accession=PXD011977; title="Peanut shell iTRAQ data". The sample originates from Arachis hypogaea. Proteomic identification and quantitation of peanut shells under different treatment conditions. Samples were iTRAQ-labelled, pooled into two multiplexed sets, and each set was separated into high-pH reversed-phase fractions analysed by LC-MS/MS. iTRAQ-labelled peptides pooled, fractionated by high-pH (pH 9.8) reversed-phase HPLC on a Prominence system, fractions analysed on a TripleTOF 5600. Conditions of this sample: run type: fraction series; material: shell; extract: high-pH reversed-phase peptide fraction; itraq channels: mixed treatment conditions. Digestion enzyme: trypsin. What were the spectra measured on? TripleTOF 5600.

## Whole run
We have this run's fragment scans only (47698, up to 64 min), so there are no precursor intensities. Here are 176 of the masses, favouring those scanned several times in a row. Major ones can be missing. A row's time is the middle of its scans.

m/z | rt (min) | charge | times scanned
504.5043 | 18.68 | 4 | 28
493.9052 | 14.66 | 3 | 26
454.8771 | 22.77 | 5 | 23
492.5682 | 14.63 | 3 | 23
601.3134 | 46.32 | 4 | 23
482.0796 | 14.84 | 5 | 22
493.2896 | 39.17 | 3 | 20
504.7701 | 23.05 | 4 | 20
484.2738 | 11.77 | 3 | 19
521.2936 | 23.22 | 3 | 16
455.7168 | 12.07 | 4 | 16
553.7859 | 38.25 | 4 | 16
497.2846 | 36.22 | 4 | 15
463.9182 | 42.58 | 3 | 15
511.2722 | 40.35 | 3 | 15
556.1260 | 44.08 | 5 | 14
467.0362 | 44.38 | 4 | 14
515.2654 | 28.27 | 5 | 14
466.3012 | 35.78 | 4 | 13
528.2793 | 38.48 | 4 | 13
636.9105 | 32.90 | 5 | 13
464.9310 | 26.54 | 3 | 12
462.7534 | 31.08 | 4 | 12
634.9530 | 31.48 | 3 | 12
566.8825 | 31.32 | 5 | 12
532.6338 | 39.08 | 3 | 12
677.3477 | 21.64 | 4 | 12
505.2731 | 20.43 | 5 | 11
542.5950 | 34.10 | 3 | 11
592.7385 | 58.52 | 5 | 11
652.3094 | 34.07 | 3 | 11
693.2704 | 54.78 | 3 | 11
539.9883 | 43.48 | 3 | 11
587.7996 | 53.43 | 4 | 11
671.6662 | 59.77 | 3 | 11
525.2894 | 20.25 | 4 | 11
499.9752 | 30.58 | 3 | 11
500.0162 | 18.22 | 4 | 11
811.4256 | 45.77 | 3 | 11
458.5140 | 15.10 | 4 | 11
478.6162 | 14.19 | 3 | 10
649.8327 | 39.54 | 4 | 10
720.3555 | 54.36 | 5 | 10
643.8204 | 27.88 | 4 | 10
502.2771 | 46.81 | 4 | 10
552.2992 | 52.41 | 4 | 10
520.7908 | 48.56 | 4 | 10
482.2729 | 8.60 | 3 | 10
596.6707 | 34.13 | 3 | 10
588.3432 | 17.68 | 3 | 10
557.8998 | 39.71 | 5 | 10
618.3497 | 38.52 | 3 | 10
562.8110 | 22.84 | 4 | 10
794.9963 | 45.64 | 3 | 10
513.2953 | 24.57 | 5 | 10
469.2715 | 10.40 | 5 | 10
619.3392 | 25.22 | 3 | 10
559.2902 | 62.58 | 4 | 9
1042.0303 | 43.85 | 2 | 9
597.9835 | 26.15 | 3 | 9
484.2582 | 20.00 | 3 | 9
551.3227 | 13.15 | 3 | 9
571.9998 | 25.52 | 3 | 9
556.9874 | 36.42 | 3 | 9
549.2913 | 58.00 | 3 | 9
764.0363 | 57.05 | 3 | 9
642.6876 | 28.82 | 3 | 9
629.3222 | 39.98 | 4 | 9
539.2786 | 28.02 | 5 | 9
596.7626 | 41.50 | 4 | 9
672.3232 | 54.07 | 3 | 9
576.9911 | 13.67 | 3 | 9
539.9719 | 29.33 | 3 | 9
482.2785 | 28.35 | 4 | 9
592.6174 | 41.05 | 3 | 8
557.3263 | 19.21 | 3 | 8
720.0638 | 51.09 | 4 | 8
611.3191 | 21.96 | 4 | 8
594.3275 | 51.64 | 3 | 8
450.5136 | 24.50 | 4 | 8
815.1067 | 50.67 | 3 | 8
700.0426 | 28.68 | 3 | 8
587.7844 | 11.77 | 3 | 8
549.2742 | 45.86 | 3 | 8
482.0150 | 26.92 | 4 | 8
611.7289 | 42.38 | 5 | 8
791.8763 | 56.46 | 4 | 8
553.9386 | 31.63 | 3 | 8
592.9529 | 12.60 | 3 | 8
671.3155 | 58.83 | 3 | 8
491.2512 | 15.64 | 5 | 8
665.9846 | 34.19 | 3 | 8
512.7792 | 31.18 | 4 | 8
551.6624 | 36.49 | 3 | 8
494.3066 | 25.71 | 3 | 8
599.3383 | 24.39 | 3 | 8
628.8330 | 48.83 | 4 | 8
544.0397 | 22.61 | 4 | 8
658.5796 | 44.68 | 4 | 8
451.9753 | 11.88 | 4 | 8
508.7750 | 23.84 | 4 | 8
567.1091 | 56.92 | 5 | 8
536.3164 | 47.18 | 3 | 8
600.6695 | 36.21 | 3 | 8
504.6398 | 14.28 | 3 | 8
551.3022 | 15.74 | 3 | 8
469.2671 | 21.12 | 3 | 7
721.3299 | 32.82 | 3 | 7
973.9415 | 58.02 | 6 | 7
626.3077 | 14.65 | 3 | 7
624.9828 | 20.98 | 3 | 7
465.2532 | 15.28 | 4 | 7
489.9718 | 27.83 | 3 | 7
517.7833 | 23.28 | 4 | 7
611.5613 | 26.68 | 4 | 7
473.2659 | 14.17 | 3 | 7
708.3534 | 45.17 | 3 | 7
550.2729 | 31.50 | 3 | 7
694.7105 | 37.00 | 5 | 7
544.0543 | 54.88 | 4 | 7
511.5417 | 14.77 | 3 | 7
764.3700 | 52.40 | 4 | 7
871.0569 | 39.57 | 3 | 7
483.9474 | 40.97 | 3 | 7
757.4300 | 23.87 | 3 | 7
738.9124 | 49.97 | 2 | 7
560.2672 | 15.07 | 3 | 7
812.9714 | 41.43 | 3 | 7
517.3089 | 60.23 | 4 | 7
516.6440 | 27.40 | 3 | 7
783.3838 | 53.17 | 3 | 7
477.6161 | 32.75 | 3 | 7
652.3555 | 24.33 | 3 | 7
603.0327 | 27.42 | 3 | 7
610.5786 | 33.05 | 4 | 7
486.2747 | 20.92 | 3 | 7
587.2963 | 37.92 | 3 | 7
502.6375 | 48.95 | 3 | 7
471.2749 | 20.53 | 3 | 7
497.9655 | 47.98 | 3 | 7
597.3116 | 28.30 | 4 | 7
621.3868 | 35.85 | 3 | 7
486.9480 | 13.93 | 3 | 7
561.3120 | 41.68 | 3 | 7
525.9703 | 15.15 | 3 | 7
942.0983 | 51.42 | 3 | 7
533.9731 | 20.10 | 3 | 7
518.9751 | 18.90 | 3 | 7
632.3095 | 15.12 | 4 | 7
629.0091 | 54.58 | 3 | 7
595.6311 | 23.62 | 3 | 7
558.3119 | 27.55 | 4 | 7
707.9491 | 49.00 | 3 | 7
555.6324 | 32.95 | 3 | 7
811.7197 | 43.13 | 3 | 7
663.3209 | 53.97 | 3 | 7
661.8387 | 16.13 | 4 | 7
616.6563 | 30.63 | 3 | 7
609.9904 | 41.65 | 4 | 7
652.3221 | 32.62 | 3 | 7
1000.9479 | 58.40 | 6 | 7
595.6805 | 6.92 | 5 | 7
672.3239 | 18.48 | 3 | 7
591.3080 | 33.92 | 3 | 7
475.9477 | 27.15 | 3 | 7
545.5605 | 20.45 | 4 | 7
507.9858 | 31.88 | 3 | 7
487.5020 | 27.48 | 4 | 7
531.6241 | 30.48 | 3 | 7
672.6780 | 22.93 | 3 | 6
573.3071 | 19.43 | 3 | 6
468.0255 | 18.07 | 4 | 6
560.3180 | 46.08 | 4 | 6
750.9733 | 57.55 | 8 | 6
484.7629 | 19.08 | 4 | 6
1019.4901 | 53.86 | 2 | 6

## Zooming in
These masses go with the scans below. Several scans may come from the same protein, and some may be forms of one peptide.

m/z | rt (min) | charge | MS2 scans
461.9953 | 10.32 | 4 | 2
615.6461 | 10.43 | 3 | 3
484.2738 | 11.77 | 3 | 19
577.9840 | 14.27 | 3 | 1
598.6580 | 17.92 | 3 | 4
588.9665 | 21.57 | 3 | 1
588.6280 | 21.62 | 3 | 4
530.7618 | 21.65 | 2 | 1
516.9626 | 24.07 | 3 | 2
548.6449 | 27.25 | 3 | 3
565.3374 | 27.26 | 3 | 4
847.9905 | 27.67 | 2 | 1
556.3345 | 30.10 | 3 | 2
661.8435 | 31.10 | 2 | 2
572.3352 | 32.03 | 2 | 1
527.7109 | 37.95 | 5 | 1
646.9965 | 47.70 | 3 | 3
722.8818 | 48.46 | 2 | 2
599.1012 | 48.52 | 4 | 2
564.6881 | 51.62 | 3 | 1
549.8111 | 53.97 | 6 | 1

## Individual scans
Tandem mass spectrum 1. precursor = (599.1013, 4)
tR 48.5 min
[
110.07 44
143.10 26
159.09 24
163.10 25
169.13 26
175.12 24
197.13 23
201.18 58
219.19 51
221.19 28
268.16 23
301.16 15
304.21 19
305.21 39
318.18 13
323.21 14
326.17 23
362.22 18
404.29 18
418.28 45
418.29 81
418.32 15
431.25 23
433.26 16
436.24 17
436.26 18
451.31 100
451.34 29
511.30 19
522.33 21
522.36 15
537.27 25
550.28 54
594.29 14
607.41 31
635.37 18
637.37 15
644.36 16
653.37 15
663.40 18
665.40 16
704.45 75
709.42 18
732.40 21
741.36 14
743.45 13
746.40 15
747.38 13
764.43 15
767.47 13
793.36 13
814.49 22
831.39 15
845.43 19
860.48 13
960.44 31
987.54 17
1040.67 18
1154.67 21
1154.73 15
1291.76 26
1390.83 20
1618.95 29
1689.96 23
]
Possible sequences:
  (+304.21)-LPVEALLNHVVEAPGVK(+304.21) - firm
Peaks accounted for:
mz,ion
451.31,y1
607.41,y3
304.21,y3++
704.45,y4
418.29,b1
743.45,b4
814.49,b5
1040.67,b7
1154.73,b8
1291.76,b9
1390.83,b10
1618.95,b12
1689.96,b13
637.37,b9-H2O++
326.17,int(PVE)
110.07,Imm-H
305.21,whole tag

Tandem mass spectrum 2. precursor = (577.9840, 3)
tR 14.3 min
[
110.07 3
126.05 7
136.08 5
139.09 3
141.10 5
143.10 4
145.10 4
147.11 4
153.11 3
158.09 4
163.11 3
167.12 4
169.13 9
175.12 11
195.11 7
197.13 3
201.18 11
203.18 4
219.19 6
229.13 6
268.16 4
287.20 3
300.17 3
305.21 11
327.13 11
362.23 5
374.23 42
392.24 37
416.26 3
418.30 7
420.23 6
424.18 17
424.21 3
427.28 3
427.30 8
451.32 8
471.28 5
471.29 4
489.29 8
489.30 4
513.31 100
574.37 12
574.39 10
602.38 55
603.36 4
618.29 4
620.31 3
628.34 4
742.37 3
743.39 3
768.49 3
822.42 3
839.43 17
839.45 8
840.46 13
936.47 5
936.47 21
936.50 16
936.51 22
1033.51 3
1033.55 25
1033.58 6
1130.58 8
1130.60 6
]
Possible sequences:
  (+304.21)-SPLPPPPNDPVAAR - firm
Peaks accounted for:
mz,ion
175.12,y1
416.26,y4
513.31,y5
628.34,y6
742.37,y7
839.43,y8
420.23,y8++
936.50,y9
1033.55,y10
1130.60,y11
392.24,b1
489.30,b2
602.38,b3
158.09,y1-NH3
229.13,y2-NH3
300.17,y3-NH3
822.42,y8-NH3
471.29,b2-H2O
574.39,a3
167.12,int(PP-CO)
169.13,int(PV-CO)
195.11,int(PP)
197.13,int(PV)
268.16,int(PVA)
327.13,int(PND)
424.18,int(PPND)
618.29,int(PPPPND)
620.31,int(PPNDPV)
305.21,whole tag

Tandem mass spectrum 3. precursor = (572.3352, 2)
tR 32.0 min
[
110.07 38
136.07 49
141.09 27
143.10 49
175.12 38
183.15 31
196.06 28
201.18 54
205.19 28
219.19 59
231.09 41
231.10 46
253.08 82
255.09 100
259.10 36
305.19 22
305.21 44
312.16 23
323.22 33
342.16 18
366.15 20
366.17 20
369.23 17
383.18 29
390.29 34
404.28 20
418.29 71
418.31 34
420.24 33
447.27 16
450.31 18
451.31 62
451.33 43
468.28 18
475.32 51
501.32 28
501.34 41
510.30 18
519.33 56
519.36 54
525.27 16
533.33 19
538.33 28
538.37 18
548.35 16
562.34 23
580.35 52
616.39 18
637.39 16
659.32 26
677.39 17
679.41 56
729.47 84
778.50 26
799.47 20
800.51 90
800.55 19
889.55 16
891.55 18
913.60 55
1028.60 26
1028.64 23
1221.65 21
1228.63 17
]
Possible sequences:
  (+304.21)-ITPIAIDP - firm
Peaks accounted for:
mz,ion
231.09,y2
418.29,b1
519.33,b2
616.39,b3
729.47,b4
800.51,b5
913.60,b6
1028.64,b7
510.30,y5-H2O
501.34,b2-H2O
390.29,a1
305.21,whole tag

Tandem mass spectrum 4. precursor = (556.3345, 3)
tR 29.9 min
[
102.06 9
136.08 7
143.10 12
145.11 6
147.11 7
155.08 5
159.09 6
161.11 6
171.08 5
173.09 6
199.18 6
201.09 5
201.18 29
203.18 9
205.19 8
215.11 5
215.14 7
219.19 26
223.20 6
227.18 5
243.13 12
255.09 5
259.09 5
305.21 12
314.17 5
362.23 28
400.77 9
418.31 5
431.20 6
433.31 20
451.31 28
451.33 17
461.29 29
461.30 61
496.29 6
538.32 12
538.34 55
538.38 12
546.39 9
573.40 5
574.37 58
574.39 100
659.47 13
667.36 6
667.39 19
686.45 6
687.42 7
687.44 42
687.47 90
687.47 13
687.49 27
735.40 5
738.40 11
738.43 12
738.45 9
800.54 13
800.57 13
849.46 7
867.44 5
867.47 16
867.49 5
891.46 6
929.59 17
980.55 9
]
Possible sequences:
  (+304.21)-GVLLLEAESK(+304.21) - firm
Peaks accounted for:
mz,ion
451.33,y1
538.34,y2
667.39,y3
738.43,y4
867.47,y5
980.55,y6
362.23,b1
461.30,b2
574.39,b3
687.47,b4
800.54,b5
929.59,b6
849.46,y5-H2O
538.32,y7-H2O++
433.31,a2
546.39,a3
659.47,a4
314.17,int(LEA)
102.06,Imm-E
305.21,whole tag

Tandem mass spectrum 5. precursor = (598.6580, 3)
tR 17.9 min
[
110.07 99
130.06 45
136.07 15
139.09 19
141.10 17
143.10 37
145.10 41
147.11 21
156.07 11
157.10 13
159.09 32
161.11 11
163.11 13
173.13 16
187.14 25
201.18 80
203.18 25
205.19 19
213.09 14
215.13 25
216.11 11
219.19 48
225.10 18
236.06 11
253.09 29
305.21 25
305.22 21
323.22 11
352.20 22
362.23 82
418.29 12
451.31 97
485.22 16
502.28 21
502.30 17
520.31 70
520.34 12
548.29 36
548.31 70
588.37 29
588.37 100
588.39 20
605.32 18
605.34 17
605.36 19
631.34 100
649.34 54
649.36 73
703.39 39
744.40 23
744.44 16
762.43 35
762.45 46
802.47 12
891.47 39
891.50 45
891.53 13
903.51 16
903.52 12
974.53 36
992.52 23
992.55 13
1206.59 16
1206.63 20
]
Possible sequences:
  (+304.21)-GWTLETVDHK(+304.21) - firm
Peaks accounted for:
mz,ion
451.31,y1
588.37,y2
703.39,y3
352.20,y3++
802.47,y4
903.52,y5
362.23,b1
548.31,b2
649.36,b3
762.45,b4
891.50,b5
992.52,b6
1206.63,b8
631.34,b3-H2O
744.44,b4-H2O
974.53,b6-H2O
520.31,a2
187.14,int(TL-CO)
215.13,int(TL)
225.10,int(DH-CO)
253.09,int(DH)
110.07,Imm-H
159.09,Imm-W
305.21,whole tag

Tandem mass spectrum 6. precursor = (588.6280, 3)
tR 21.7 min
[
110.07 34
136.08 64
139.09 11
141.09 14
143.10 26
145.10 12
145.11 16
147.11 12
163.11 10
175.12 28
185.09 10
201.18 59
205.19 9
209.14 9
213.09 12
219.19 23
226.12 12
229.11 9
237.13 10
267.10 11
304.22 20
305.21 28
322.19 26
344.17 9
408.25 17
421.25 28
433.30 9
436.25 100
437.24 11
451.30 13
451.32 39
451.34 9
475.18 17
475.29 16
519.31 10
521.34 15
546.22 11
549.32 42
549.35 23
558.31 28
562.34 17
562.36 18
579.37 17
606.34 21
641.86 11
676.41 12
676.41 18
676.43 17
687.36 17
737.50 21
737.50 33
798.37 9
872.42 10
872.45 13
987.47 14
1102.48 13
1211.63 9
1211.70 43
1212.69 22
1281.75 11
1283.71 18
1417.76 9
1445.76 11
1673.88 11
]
Possible sequences:
  (+304.21)-MLLDN(+0.98)GQEHVFR - firm
Peaks accounted for:
mz,ion
175.12,y1
322.19,y2
421.25,y3
558.31,y4
687.36,y5
872.45,y7
987.47,y8
1102.48,y9
436.25,b1
549.35,b2
798.37,y6-NH3
408.25,a1
521.34,a2
110.07,Imm-H
437.24,b1 isotope

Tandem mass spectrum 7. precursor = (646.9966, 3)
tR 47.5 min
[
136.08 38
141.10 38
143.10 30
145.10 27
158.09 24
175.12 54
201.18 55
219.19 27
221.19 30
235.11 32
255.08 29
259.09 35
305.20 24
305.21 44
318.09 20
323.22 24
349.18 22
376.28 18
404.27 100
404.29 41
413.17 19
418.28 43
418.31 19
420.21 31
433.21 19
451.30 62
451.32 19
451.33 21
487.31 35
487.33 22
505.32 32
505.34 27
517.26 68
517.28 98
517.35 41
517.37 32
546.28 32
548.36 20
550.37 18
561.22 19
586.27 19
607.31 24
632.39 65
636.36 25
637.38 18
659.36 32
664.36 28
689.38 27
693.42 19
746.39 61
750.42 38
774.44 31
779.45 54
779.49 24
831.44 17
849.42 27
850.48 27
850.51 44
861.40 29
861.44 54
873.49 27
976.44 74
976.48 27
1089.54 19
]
Possible sequences:
  (+304.21)-VLN(+0.98)FAIDDSILEER - firm
Peaks accounted for:
mz,ion
175.12,y1
433.21,y3
546.28,y4
659.36,y5
746.39,y6
861.44,y7
976.48,y8
1089.54,y9
404.29,b1
517.37,b2
632.39,b3
779.45,b4
850.51,b5
158.09,y1-NH3
376.28,a1
305.21,whole tag

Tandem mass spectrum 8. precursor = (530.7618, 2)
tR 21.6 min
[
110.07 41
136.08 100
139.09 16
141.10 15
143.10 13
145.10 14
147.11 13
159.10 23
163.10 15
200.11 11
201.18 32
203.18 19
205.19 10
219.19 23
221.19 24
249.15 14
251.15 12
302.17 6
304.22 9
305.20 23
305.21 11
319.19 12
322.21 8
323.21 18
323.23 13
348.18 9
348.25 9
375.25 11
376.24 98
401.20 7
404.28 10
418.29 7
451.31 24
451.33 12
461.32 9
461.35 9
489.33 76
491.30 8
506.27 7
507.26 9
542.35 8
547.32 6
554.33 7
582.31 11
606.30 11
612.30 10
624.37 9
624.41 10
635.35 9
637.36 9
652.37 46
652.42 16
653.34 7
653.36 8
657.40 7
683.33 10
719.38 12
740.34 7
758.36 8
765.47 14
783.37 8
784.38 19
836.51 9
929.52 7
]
Possible sequences: no peptide assigned

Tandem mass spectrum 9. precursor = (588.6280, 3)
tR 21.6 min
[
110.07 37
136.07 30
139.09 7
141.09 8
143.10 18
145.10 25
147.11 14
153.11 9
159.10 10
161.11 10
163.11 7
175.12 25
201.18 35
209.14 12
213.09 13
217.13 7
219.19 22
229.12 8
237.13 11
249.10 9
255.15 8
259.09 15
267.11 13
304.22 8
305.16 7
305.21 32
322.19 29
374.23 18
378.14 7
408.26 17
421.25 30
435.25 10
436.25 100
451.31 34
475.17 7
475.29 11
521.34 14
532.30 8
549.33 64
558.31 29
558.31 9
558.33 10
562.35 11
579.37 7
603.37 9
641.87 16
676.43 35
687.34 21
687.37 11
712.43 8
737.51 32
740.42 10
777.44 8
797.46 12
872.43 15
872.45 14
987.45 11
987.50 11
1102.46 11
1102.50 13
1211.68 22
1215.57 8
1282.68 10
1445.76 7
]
Same precursor as scan 6 and at about the same time. Shared peaks include scan 6's b1, y1, y2, y3, y4, y7, y8 and y9.
Possible sequences:
  (+304.21)-MLLDN(+0.98)GQEHVFR - firm
Peaks accounted for:
mz,ion
175.12,y1
322.19,y2
421.25,y3
558.31,y4
687.34,y5
872.43,y7
987.45,y8
1102.50,y9
1215.57,y10
436.25,b1
549.33,b2
777.44,b4
305.16,y2-NH3
408.26,a1
521.34,a2
110.07,Imm-H
305.21,whole tag

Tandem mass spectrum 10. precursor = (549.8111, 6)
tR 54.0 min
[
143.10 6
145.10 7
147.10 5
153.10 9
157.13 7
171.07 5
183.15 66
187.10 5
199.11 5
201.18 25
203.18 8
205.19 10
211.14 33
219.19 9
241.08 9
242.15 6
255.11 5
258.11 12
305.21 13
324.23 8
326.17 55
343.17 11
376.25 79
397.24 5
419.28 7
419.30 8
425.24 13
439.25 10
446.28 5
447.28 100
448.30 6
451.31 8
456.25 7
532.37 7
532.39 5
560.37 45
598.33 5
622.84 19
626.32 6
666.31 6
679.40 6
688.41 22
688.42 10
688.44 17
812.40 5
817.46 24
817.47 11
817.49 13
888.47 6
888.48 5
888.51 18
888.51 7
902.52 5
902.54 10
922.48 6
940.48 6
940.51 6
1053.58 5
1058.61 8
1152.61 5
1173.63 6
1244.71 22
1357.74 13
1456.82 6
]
Possible sequences:
  (+304.21)-AALQEALSTPILPLDVLADRPPEQK(+304.21) - firm
Peaks accounted for:
mz,ion
451.31,y1
902.52,y5
1058.61,y6
1173.63,y7
1244.71,y8
622.84,y8++
1357.74,y9
679.40,y9++
1456.82,y10
376.25,b1
447.28,b2
560.37,b3
688.42,b4
817.47,b5
888.51,b6
419.30,a2
532.37,a3
183.15,int(PI-CO)
199.11,int(TP)
211.14,int(PI)
242.15,int(LQ)
258.11,int(QE)
324.23,int(PIL)
326.17,int(PLD)
343.17,int(ADR)
425.24,int(PLDV)
439.25,int(LPLD)
456.25,int(LADR)
305.21,whole tag

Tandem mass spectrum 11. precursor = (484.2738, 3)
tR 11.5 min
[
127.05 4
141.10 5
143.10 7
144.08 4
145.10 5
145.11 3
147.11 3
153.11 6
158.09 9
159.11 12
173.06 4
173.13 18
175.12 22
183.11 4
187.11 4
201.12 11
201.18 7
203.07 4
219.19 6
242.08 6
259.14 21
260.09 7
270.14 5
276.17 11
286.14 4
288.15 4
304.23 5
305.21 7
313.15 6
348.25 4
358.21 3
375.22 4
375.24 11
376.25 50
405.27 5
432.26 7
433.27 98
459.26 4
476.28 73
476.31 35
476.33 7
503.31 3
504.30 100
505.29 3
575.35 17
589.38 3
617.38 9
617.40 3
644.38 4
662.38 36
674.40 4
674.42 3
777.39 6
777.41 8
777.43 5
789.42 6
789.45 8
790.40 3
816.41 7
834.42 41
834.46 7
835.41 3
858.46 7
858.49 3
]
Possible sequences:
  (+304.21)-AGALGDSVTVTR - firm
Peaks accounted for:
mz,ion
175.12,y1
276.17,y2
375.24,y3
476.28,y4
575.35,y5
662.38,y6
777.41,y7
834.42,y8
376.25,b1
433.27,b2
504.30,b3
617.38,b4
674.42,b5
789.45,b6
158.09,y1-NH3
259.14,y2-NH3
358.21,y3-NH3
459.26,y4-NH3
644.38,y6-H2O
816.41,y8-H2O
858.46,b7-H2O
348.25,a1
405.27,a2
476.31,a3
159.11,int(SV-CO)
173.06,int(GD)
173.13,int(VT-CO)
183.11,int(VT-H2O)
187.11,int(SV)
201.12,int(VT)
203.07,int(DS)
242.08,int(GDS-H2O)
260.09,int(GDS)
270.14,int(SVT-H2O)
286.14,int(LGD)
288.15,int(SVT)
305.21,whole tag

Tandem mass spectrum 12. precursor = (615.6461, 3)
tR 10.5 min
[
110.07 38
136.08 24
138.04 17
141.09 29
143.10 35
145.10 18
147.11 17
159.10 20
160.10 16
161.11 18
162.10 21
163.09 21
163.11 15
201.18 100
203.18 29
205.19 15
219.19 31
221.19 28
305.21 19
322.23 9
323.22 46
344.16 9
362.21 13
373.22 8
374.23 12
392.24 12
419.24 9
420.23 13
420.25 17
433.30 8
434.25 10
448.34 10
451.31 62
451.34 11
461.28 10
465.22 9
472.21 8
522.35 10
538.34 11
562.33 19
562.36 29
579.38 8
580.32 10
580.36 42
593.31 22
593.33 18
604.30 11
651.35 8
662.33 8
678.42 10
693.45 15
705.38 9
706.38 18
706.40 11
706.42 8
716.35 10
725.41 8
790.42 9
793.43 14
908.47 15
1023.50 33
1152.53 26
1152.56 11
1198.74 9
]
Possible sequences:
  (+304.21)-SSGGLSDDEIEK(+304.21) - firm
Peaks accounted for:
mz,ion
451.31,y1
580.36,y2
693.45,y3
392.24,b1
593.33,b4
706.40,b5
793.43,b6
908.47,b7
1023.50,b8
1152.53,b9
562.36,y2-H2O
461.28,b2-H2O
678.42,a5
305.21,whole tag

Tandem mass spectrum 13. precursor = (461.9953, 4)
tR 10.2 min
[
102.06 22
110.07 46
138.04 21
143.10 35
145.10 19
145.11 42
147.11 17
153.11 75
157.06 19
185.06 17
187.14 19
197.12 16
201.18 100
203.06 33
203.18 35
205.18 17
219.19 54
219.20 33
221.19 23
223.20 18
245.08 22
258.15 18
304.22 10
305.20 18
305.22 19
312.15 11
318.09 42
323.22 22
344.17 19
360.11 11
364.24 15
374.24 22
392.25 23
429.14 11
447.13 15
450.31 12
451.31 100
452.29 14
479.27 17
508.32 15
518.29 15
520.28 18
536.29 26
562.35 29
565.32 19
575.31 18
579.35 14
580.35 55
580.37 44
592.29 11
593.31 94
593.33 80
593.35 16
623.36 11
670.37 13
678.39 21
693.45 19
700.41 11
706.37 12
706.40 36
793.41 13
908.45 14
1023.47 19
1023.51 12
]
Same neutral mass as scan 12, at another charge and at about the same time. The peaks in common include that scan's b1, b4, b5, b6, y1, y2 and y3.
Possible sequences:
  (+304.21)-SSGGLSDDEIEK(+304.21) - firm
Peaks accounted for:
mz,ion
451.31,y1
580.37,y2
693.45,y3
392.25,b1
479.27,b2
536.29,b3
593.33,b4
706.40,b5
793.41,b6
908.45,b7
1023.47,b8
562.35,y2-H2O
518.29,b3-H2O
575.31,b4-H2O
364.24,a1
508.32,a3
565.32,a4
678.39,a5
318.09,int(SDD)
447.13,int(SDDE)
102.06,Imm-E

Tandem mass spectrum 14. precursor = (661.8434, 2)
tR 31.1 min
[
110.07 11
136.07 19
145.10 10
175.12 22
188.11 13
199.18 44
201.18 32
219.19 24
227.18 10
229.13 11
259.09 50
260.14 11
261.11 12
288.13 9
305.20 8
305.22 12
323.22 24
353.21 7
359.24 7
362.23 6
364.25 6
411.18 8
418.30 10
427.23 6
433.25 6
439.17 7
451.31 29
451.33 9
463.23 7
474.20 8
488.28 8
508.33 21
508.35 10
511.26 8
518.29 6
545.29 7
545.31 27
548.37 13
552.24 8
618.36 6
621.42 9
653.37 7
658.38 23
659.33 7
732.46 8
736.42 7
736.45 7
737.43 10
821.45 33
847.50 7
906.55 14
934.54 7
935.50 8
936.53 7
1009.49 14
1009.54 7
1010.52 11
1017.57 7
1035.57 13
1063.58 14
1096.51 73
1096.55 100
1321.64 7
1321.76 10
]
Possible sequences:
  LISGMYLGEIAR - firm
Peaks accounted for:
mz,ion
175.12,y1
359.24,y3
488.28,y4
545.31,y5
658.38,y6
821.45,y7
1009.49,y9
1096.55,y10
227.18,b2
229.13,y2-NH3
935.50,y8-NH3
353.21,b4-H2O
199.18,a2
653.37,p-NH3++
439.17,int(SGMY)
136.07,Imm-Y

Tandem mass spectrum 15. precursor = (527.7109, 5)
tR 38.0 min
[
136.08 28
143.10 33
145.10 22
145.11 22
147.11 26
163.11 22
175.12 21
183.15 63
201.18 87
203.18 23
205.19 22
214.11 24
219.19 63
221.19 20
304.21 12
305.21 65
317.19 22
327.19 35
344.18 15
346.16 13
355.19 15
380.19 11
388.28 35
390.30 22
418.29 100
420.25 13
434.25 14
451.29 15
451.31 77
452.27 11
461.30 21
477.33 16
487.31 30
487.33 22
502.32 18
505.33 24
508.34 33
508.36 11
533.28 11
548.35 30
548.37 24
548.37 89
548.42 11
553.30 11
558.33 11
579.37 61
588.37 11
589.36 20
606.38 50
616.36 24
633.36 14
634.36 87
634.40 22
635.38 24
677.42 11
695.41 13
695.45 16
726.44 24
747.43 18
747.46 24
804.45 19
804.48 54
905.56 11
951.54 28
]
Possible sequences:
  (+304.21)-LSELGFATSSK(+304.21)PIFPK(+304.21) - firm
Peaks accounted for:
mz,ion
451.31,y1
548.37,y2
695.45,y3
905.56,y5
418.29,b1
505.33,b2
634.36,b3
747.46,b4
804.48,b5
951.54,b6
677.42,y3-H2O
487.31,b2-H2O
616.36,b3-H2O
390.30,a1
477.33,a2
606.38,a3
305.21,whole tag

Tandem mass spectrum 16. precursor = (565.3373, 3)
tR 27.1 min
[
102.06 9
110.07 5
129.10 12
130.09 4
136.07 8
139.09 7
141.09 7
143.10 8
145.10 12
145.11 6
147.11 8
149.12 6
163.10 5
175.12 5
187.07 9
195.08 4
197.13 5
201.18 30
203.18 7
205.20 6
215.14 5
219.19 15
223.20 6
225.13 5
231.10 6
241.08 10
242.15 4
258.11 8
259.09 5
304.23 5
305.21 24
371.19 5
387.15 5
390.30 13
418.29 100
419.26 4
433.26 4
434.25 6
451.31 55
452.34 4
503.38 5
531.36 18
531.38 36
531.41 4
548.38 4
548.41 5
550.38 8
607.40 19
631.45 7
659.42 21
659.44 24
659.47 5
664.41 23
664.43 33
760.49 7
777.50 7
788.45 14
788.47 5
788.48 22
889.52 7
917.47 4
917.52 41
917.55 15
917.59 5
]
Possible sequences:
  (+304.21)-ILQEEIGGVK(+304.21) - firm
Peaks accounted for:
mz,ion
451.31,y1
550.38,y2
607.40,y3
664.43,y4
777.50,y5
418.29,b1
531.38,b2
659.44,b3
788.48,b4
917.52,b5
760.49,y5-NH3
889.52,y6-NH3
390.30,a1
503.38,a2
631.45,a3
231.10,int(EE-CO)
241.08,int(EE-H2O)
242.15,int(LQ)
258.11,int(QE)
259.09,int(EE)
371.19,int(LQE)
387.15,int(QEE)
102.06,Imm-E
305.21,whole tag

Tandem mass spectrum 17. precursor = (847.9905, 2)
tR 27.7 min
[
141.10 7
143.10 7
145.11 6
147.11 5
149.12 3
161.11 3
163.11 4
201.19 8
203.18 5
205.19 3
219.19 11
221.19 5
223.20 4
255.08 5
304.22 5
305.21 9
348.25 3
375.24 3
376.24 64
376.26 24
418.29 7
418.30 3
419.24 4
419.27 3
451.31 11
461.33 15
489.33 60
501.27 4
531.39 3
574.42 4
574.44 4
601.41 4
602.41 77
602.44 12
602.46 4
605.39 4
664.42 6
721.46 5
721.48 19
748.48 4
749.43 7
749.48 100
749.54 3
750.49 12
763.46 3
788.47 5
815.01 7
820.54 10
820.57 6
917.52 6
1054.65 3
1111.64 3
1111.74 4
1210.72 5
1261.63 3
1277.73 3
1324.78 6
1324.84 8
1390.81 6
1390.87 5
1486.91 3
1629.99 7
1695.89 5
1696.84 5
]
Possible sequences:
  (+304.21)-ILADNLSNVK(+304.21) - speculative
  (+304.21)-ILQEEIGGVK(+304.21) at M+1 - speculative
Peaks accounted for, taking the likeliest candidate:
mz,ion
451.31,y1
664.42,y3
1277.73,y9
418.30,b1
531.39,b2
602.41,b3
574.42,a3
305.21,whole tag

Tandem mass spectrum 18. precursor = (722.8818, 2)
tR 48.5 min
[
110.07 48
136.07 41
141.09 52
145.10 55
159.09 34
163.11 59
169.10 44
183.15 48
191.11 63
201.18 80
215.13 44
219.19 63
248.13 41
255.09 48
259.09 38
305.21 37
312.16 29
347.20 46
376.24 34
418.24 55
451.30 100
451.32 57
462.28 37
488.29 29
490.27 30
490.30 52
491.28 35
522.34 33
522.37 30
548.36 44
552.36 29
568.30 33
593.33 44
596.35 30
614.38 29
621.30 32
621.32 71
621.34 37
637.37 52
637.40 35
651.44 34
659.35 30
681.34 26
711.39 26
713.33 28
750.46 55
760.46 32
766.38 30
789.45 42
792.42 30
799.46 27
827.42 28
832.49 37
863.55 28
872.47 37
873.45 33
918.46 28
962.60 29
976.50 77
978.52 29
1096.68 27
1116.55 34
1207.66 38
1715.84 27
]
Possible sequences: no reliable match

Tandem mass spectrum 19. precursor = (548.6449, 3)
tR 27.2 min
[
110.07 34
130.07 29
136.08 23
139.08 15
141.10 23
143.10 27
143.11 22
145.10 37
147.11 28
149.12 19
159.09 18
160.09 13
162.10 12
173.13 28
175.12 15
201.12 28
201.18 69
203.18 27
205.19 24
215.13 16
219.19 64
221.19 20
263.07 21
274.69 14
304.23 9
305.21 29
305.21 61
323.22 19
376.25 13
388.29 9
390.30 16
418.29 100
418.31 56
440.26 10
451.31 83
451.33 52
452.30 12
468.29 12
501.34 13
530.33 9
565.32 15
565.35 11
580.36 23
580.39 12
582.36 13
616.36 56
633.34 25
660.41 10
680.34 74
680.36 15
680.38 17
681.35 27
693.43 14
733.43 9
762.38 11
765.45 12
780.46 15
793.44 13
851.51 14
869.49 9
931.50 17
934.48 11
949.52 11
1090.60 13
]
Possible sequences:
  (+304.21)-IM(+15.99)DIASLEK(+304.21) - firm
Peaks accounted for:
mz,ion
451.31,y1
580.36,y2
693.43,y3
780.46,y4
851.51,y5
418.29,b1
565.32,b2
680.36,b3
793.44,b4
390.30,a1
765.45,a4
305.21,whole tag

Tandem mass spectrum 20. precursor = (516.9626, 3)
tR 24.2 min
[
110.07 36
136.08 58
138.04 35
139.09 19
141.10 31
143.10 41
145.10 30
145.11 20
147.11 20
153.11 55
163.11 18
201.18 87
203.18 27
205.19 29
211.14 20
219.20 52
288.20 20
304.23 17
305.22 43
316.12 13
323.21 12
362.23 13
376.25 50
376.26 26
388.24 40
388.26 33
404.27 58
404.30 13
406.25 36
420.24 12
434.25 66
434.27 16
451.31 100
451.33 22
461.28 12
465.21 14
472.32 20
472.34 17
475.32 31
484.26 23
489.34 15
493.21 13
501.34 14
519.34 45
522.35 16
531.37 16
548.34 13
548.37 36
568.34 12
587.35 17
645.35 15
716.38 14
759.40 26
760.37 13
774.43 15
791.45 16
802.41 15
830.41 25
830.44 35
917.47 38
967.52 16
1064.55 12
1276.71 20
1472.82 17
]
Possible sequences:
  (+304.21)-TIISGGEDAIIR - good
Peaks accounted for:
mz,ion
288.20,y2
472.32,y4
587.35,y5
716.38,y6
830.44,y8
917.47,y9
406.25,b1
519.34,b2
501.34,b2-H2O

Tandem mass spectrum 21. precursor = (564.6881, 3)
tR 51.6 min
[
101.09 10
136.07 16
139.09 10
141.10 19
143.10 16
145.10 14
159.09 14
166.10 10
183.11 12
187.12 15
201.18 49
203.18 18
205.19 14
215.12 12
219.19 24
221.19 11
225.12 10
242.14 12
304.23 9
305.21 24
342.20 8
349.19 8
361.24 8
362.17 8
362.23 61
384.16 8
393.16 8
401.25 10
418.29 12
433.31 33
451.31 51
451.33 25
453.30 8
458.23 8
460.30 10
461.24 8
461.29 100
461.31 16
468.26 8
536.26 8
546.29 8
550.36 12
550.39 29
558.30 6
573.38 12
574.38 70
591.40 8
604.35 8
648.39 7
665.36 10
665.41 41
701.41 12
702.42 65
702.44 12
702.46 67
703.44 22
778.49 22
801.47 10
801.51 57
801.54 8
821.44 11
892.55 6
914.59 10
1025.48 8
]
Possible sequences:
  (+304.21)-GVLQVLLDVK(+304.21) - firm
Peaks accounted for:
mz,ion
451.31,y1
550.39,y2
665.41,y3
778.49,y4
362.23,b1
461.29,b2
574.38,b3
702.44,b4
801.51,b5
914.59,b6
648.39,y3-NH3
433.31,a2
342.20,int(LLD)
305.21,whole tag

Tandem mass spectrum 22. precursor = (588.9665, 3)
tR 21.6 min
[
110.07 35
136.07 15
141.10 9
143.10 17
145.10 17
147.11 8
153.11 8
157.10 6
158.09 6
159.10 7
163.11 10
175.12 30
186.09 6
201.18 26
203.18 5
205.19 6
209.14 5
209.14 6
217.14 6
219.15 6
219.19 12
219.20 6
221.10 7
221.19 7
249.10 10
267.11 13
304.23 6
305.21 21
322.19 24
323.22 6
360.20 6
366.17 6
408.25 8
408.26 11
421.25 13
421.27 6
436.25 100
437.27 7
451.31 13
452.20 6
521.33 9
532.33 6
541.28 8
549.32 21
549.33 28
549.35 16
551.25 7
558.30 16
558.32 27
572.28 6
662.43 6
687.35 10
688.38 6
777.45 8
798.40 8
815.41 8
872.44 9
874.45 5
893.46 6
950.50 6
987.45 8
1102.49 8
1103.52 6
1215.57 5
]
Possible sequences:
  (+304.21)-MLLDN(+0.98)GQEHVFR at M+1 - good
Peaks accounted for:
mz,ion
175.12,y1
322.19,y2
421.25,y3
558.32,y4
687.35,y5
815.41,y6
872.44,y7
987.45,y8
1102.49,y9
1215.57,y10
436.25,b1
549.33,b2
662.43,b3
777.45,b4
158.09,y1-NH3
541.28,y4-NH3
798.40,y6-NH3
874.45,b5-H2O
408.26,a1
521.33,a2
186.09,int(GQ)
249.10,int(EH-H2O)
267.11,int(EH)
366.17,int(EHV)
110.07,Imm-H
305.21,whole tag

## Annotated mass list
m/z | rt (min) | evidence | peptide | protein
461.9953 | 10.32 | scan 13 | (+304.21)-SSGGLSDDEIEK(+304.21) | a variant or close relative of Heat shock 70 kDa protein, mitochondrial (A0A445BAR6)
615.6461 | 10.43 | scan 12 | (+304.21)-SSGGLSDDEIEK(+304.21) | a variant or close relative of Heat shock 70 kDa protein, mitochondrial (A0A445BAR6)
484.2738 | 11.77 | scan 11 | (+304.21)-AGALGDSVTVTR | Large ribosomal subunit protein eL22 (A0A445E5G6)
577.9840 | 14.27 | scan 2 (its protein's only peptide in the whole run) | (+304.21)-SPLPPPPNDPVAAR | NECAP PHear domain-containing protein (A0A445EFZ2) (rests on one peptide)
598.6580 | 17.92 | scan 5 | (+304.21)-GWTLETVDHK(+304.21) | UTP-monosaccharide-1-phosphate uridylyltransferase (A0A445BST8)
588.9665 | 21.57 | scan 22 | (+304.21)-MLLDN(+0.98)GQEHVFR at M+1 | UTP-monosaccharide-1-phosphate uridylyltransferase (A0A445BST8)
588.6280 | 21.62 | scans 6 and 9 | (+304.21)-MLLDN(+0.98)GQEHVFR | UTP-monosaccharide-1-phosphate uridylyltransferase (A0A445BST8)
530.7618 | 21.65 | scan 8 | unassigned | -
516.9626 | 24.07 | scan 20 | (+304.21)-TIISGGEDAIIR | Eukaryotic translation initiation factor 3 subunit I (A0A444ZSN4)
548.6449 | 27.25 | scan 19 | (+304.21)-IM(+15.99)DIASLEK(+304.21) | Large ribosomal subunit protein eL22 (A0A445E5G6)
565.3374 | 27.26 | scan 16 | (+304.21)-ILQEEIGGVK(+304.21) | Eukaryotic translation initiation factor 3 subunit I (A0A444ZSN4)
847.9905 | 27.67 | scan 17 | (+304.21)-ILADNLSNVK(+304.21) (only a guess) | -
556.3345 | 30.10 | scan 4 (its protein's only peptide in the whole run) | (+304.21)-GVLLLEAESK(+304.21) | Spermidine hydroxycinnamoyl transferase (A0A444Z027) (rests on one peptide)
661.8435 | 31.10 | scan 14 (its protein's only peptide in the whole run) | LISGMYLGEIAR | Phosphotransferase (A0A444YZK1) (rests on one peptide)
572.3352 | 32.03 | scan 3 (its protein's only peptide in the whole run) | (+304.21)-ITPIAIDP | CAF-1 p60 homolog (A0A445DSL2) (rests on one peptide)
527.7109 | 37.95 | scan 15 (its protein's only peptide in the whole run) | (+304.21)-LSELGFATSSK(+304.21)PIFPK(+304.21) | L-ascorbate peroxidase (A0A445A8F3) (rests on one peptide)
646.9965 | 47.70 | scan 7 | (+304.21)-VLN(+0.98)FAIDDSILEER | adenylate kinase (A0A445ER63)
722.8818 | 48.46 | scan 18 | unassigned | -
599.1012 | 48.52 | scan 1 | (+304.21)-LPVEALLNHVVEAPGVK(+304.21) | Heat shock 70 kDa protein, mitochondrial (A0A445BAR6)
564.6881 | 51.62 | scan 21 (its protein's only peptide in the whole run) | (+304.21)-GVLQVLLDVK(+304.21) | Conserved oligomeric Golgi complex subunit 1 (A0A445BGF8) (rests on one peptide)
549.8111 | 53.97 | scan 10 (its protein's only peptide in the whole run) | (+304.21)-AALQEALSTPILPLDVLADRPPEQK(+304.21) | Translocon-associated protein subunit beta (A0A445CTT8) (rests on one peptide)

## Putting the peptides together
- Scans 1, 12 and 13: 2 peptides of Heat shock 70 kDa protein, mitochondrial (Ahy_A10g050887, A0A445BAR6) or of its close relatives.
- Scans 5, 6, 9 and 22: 2 peptides of UTP-monosaccharide-1-phosphate uridylyltransferase (Ahy_A08g038181, A0A445BST8). These scans cover residues 22-33 and 556-565 of its 612 residues.
- Scans 11 and 19: 2 peptides of Large ribosomal subunit protein eL22 (Ahy_A02g005028, A0A445E5G6). These scans cover residues 31-39 and 51-62 of its 125 residues.
- Scans 16 and 20: 2 peptides of Eukaryotic translation initiation factor 3 subunit I (Ahy_B03g061977, A0A444ZSN4). These scans cover residues 160-171 and 276-285 of its 432 residues.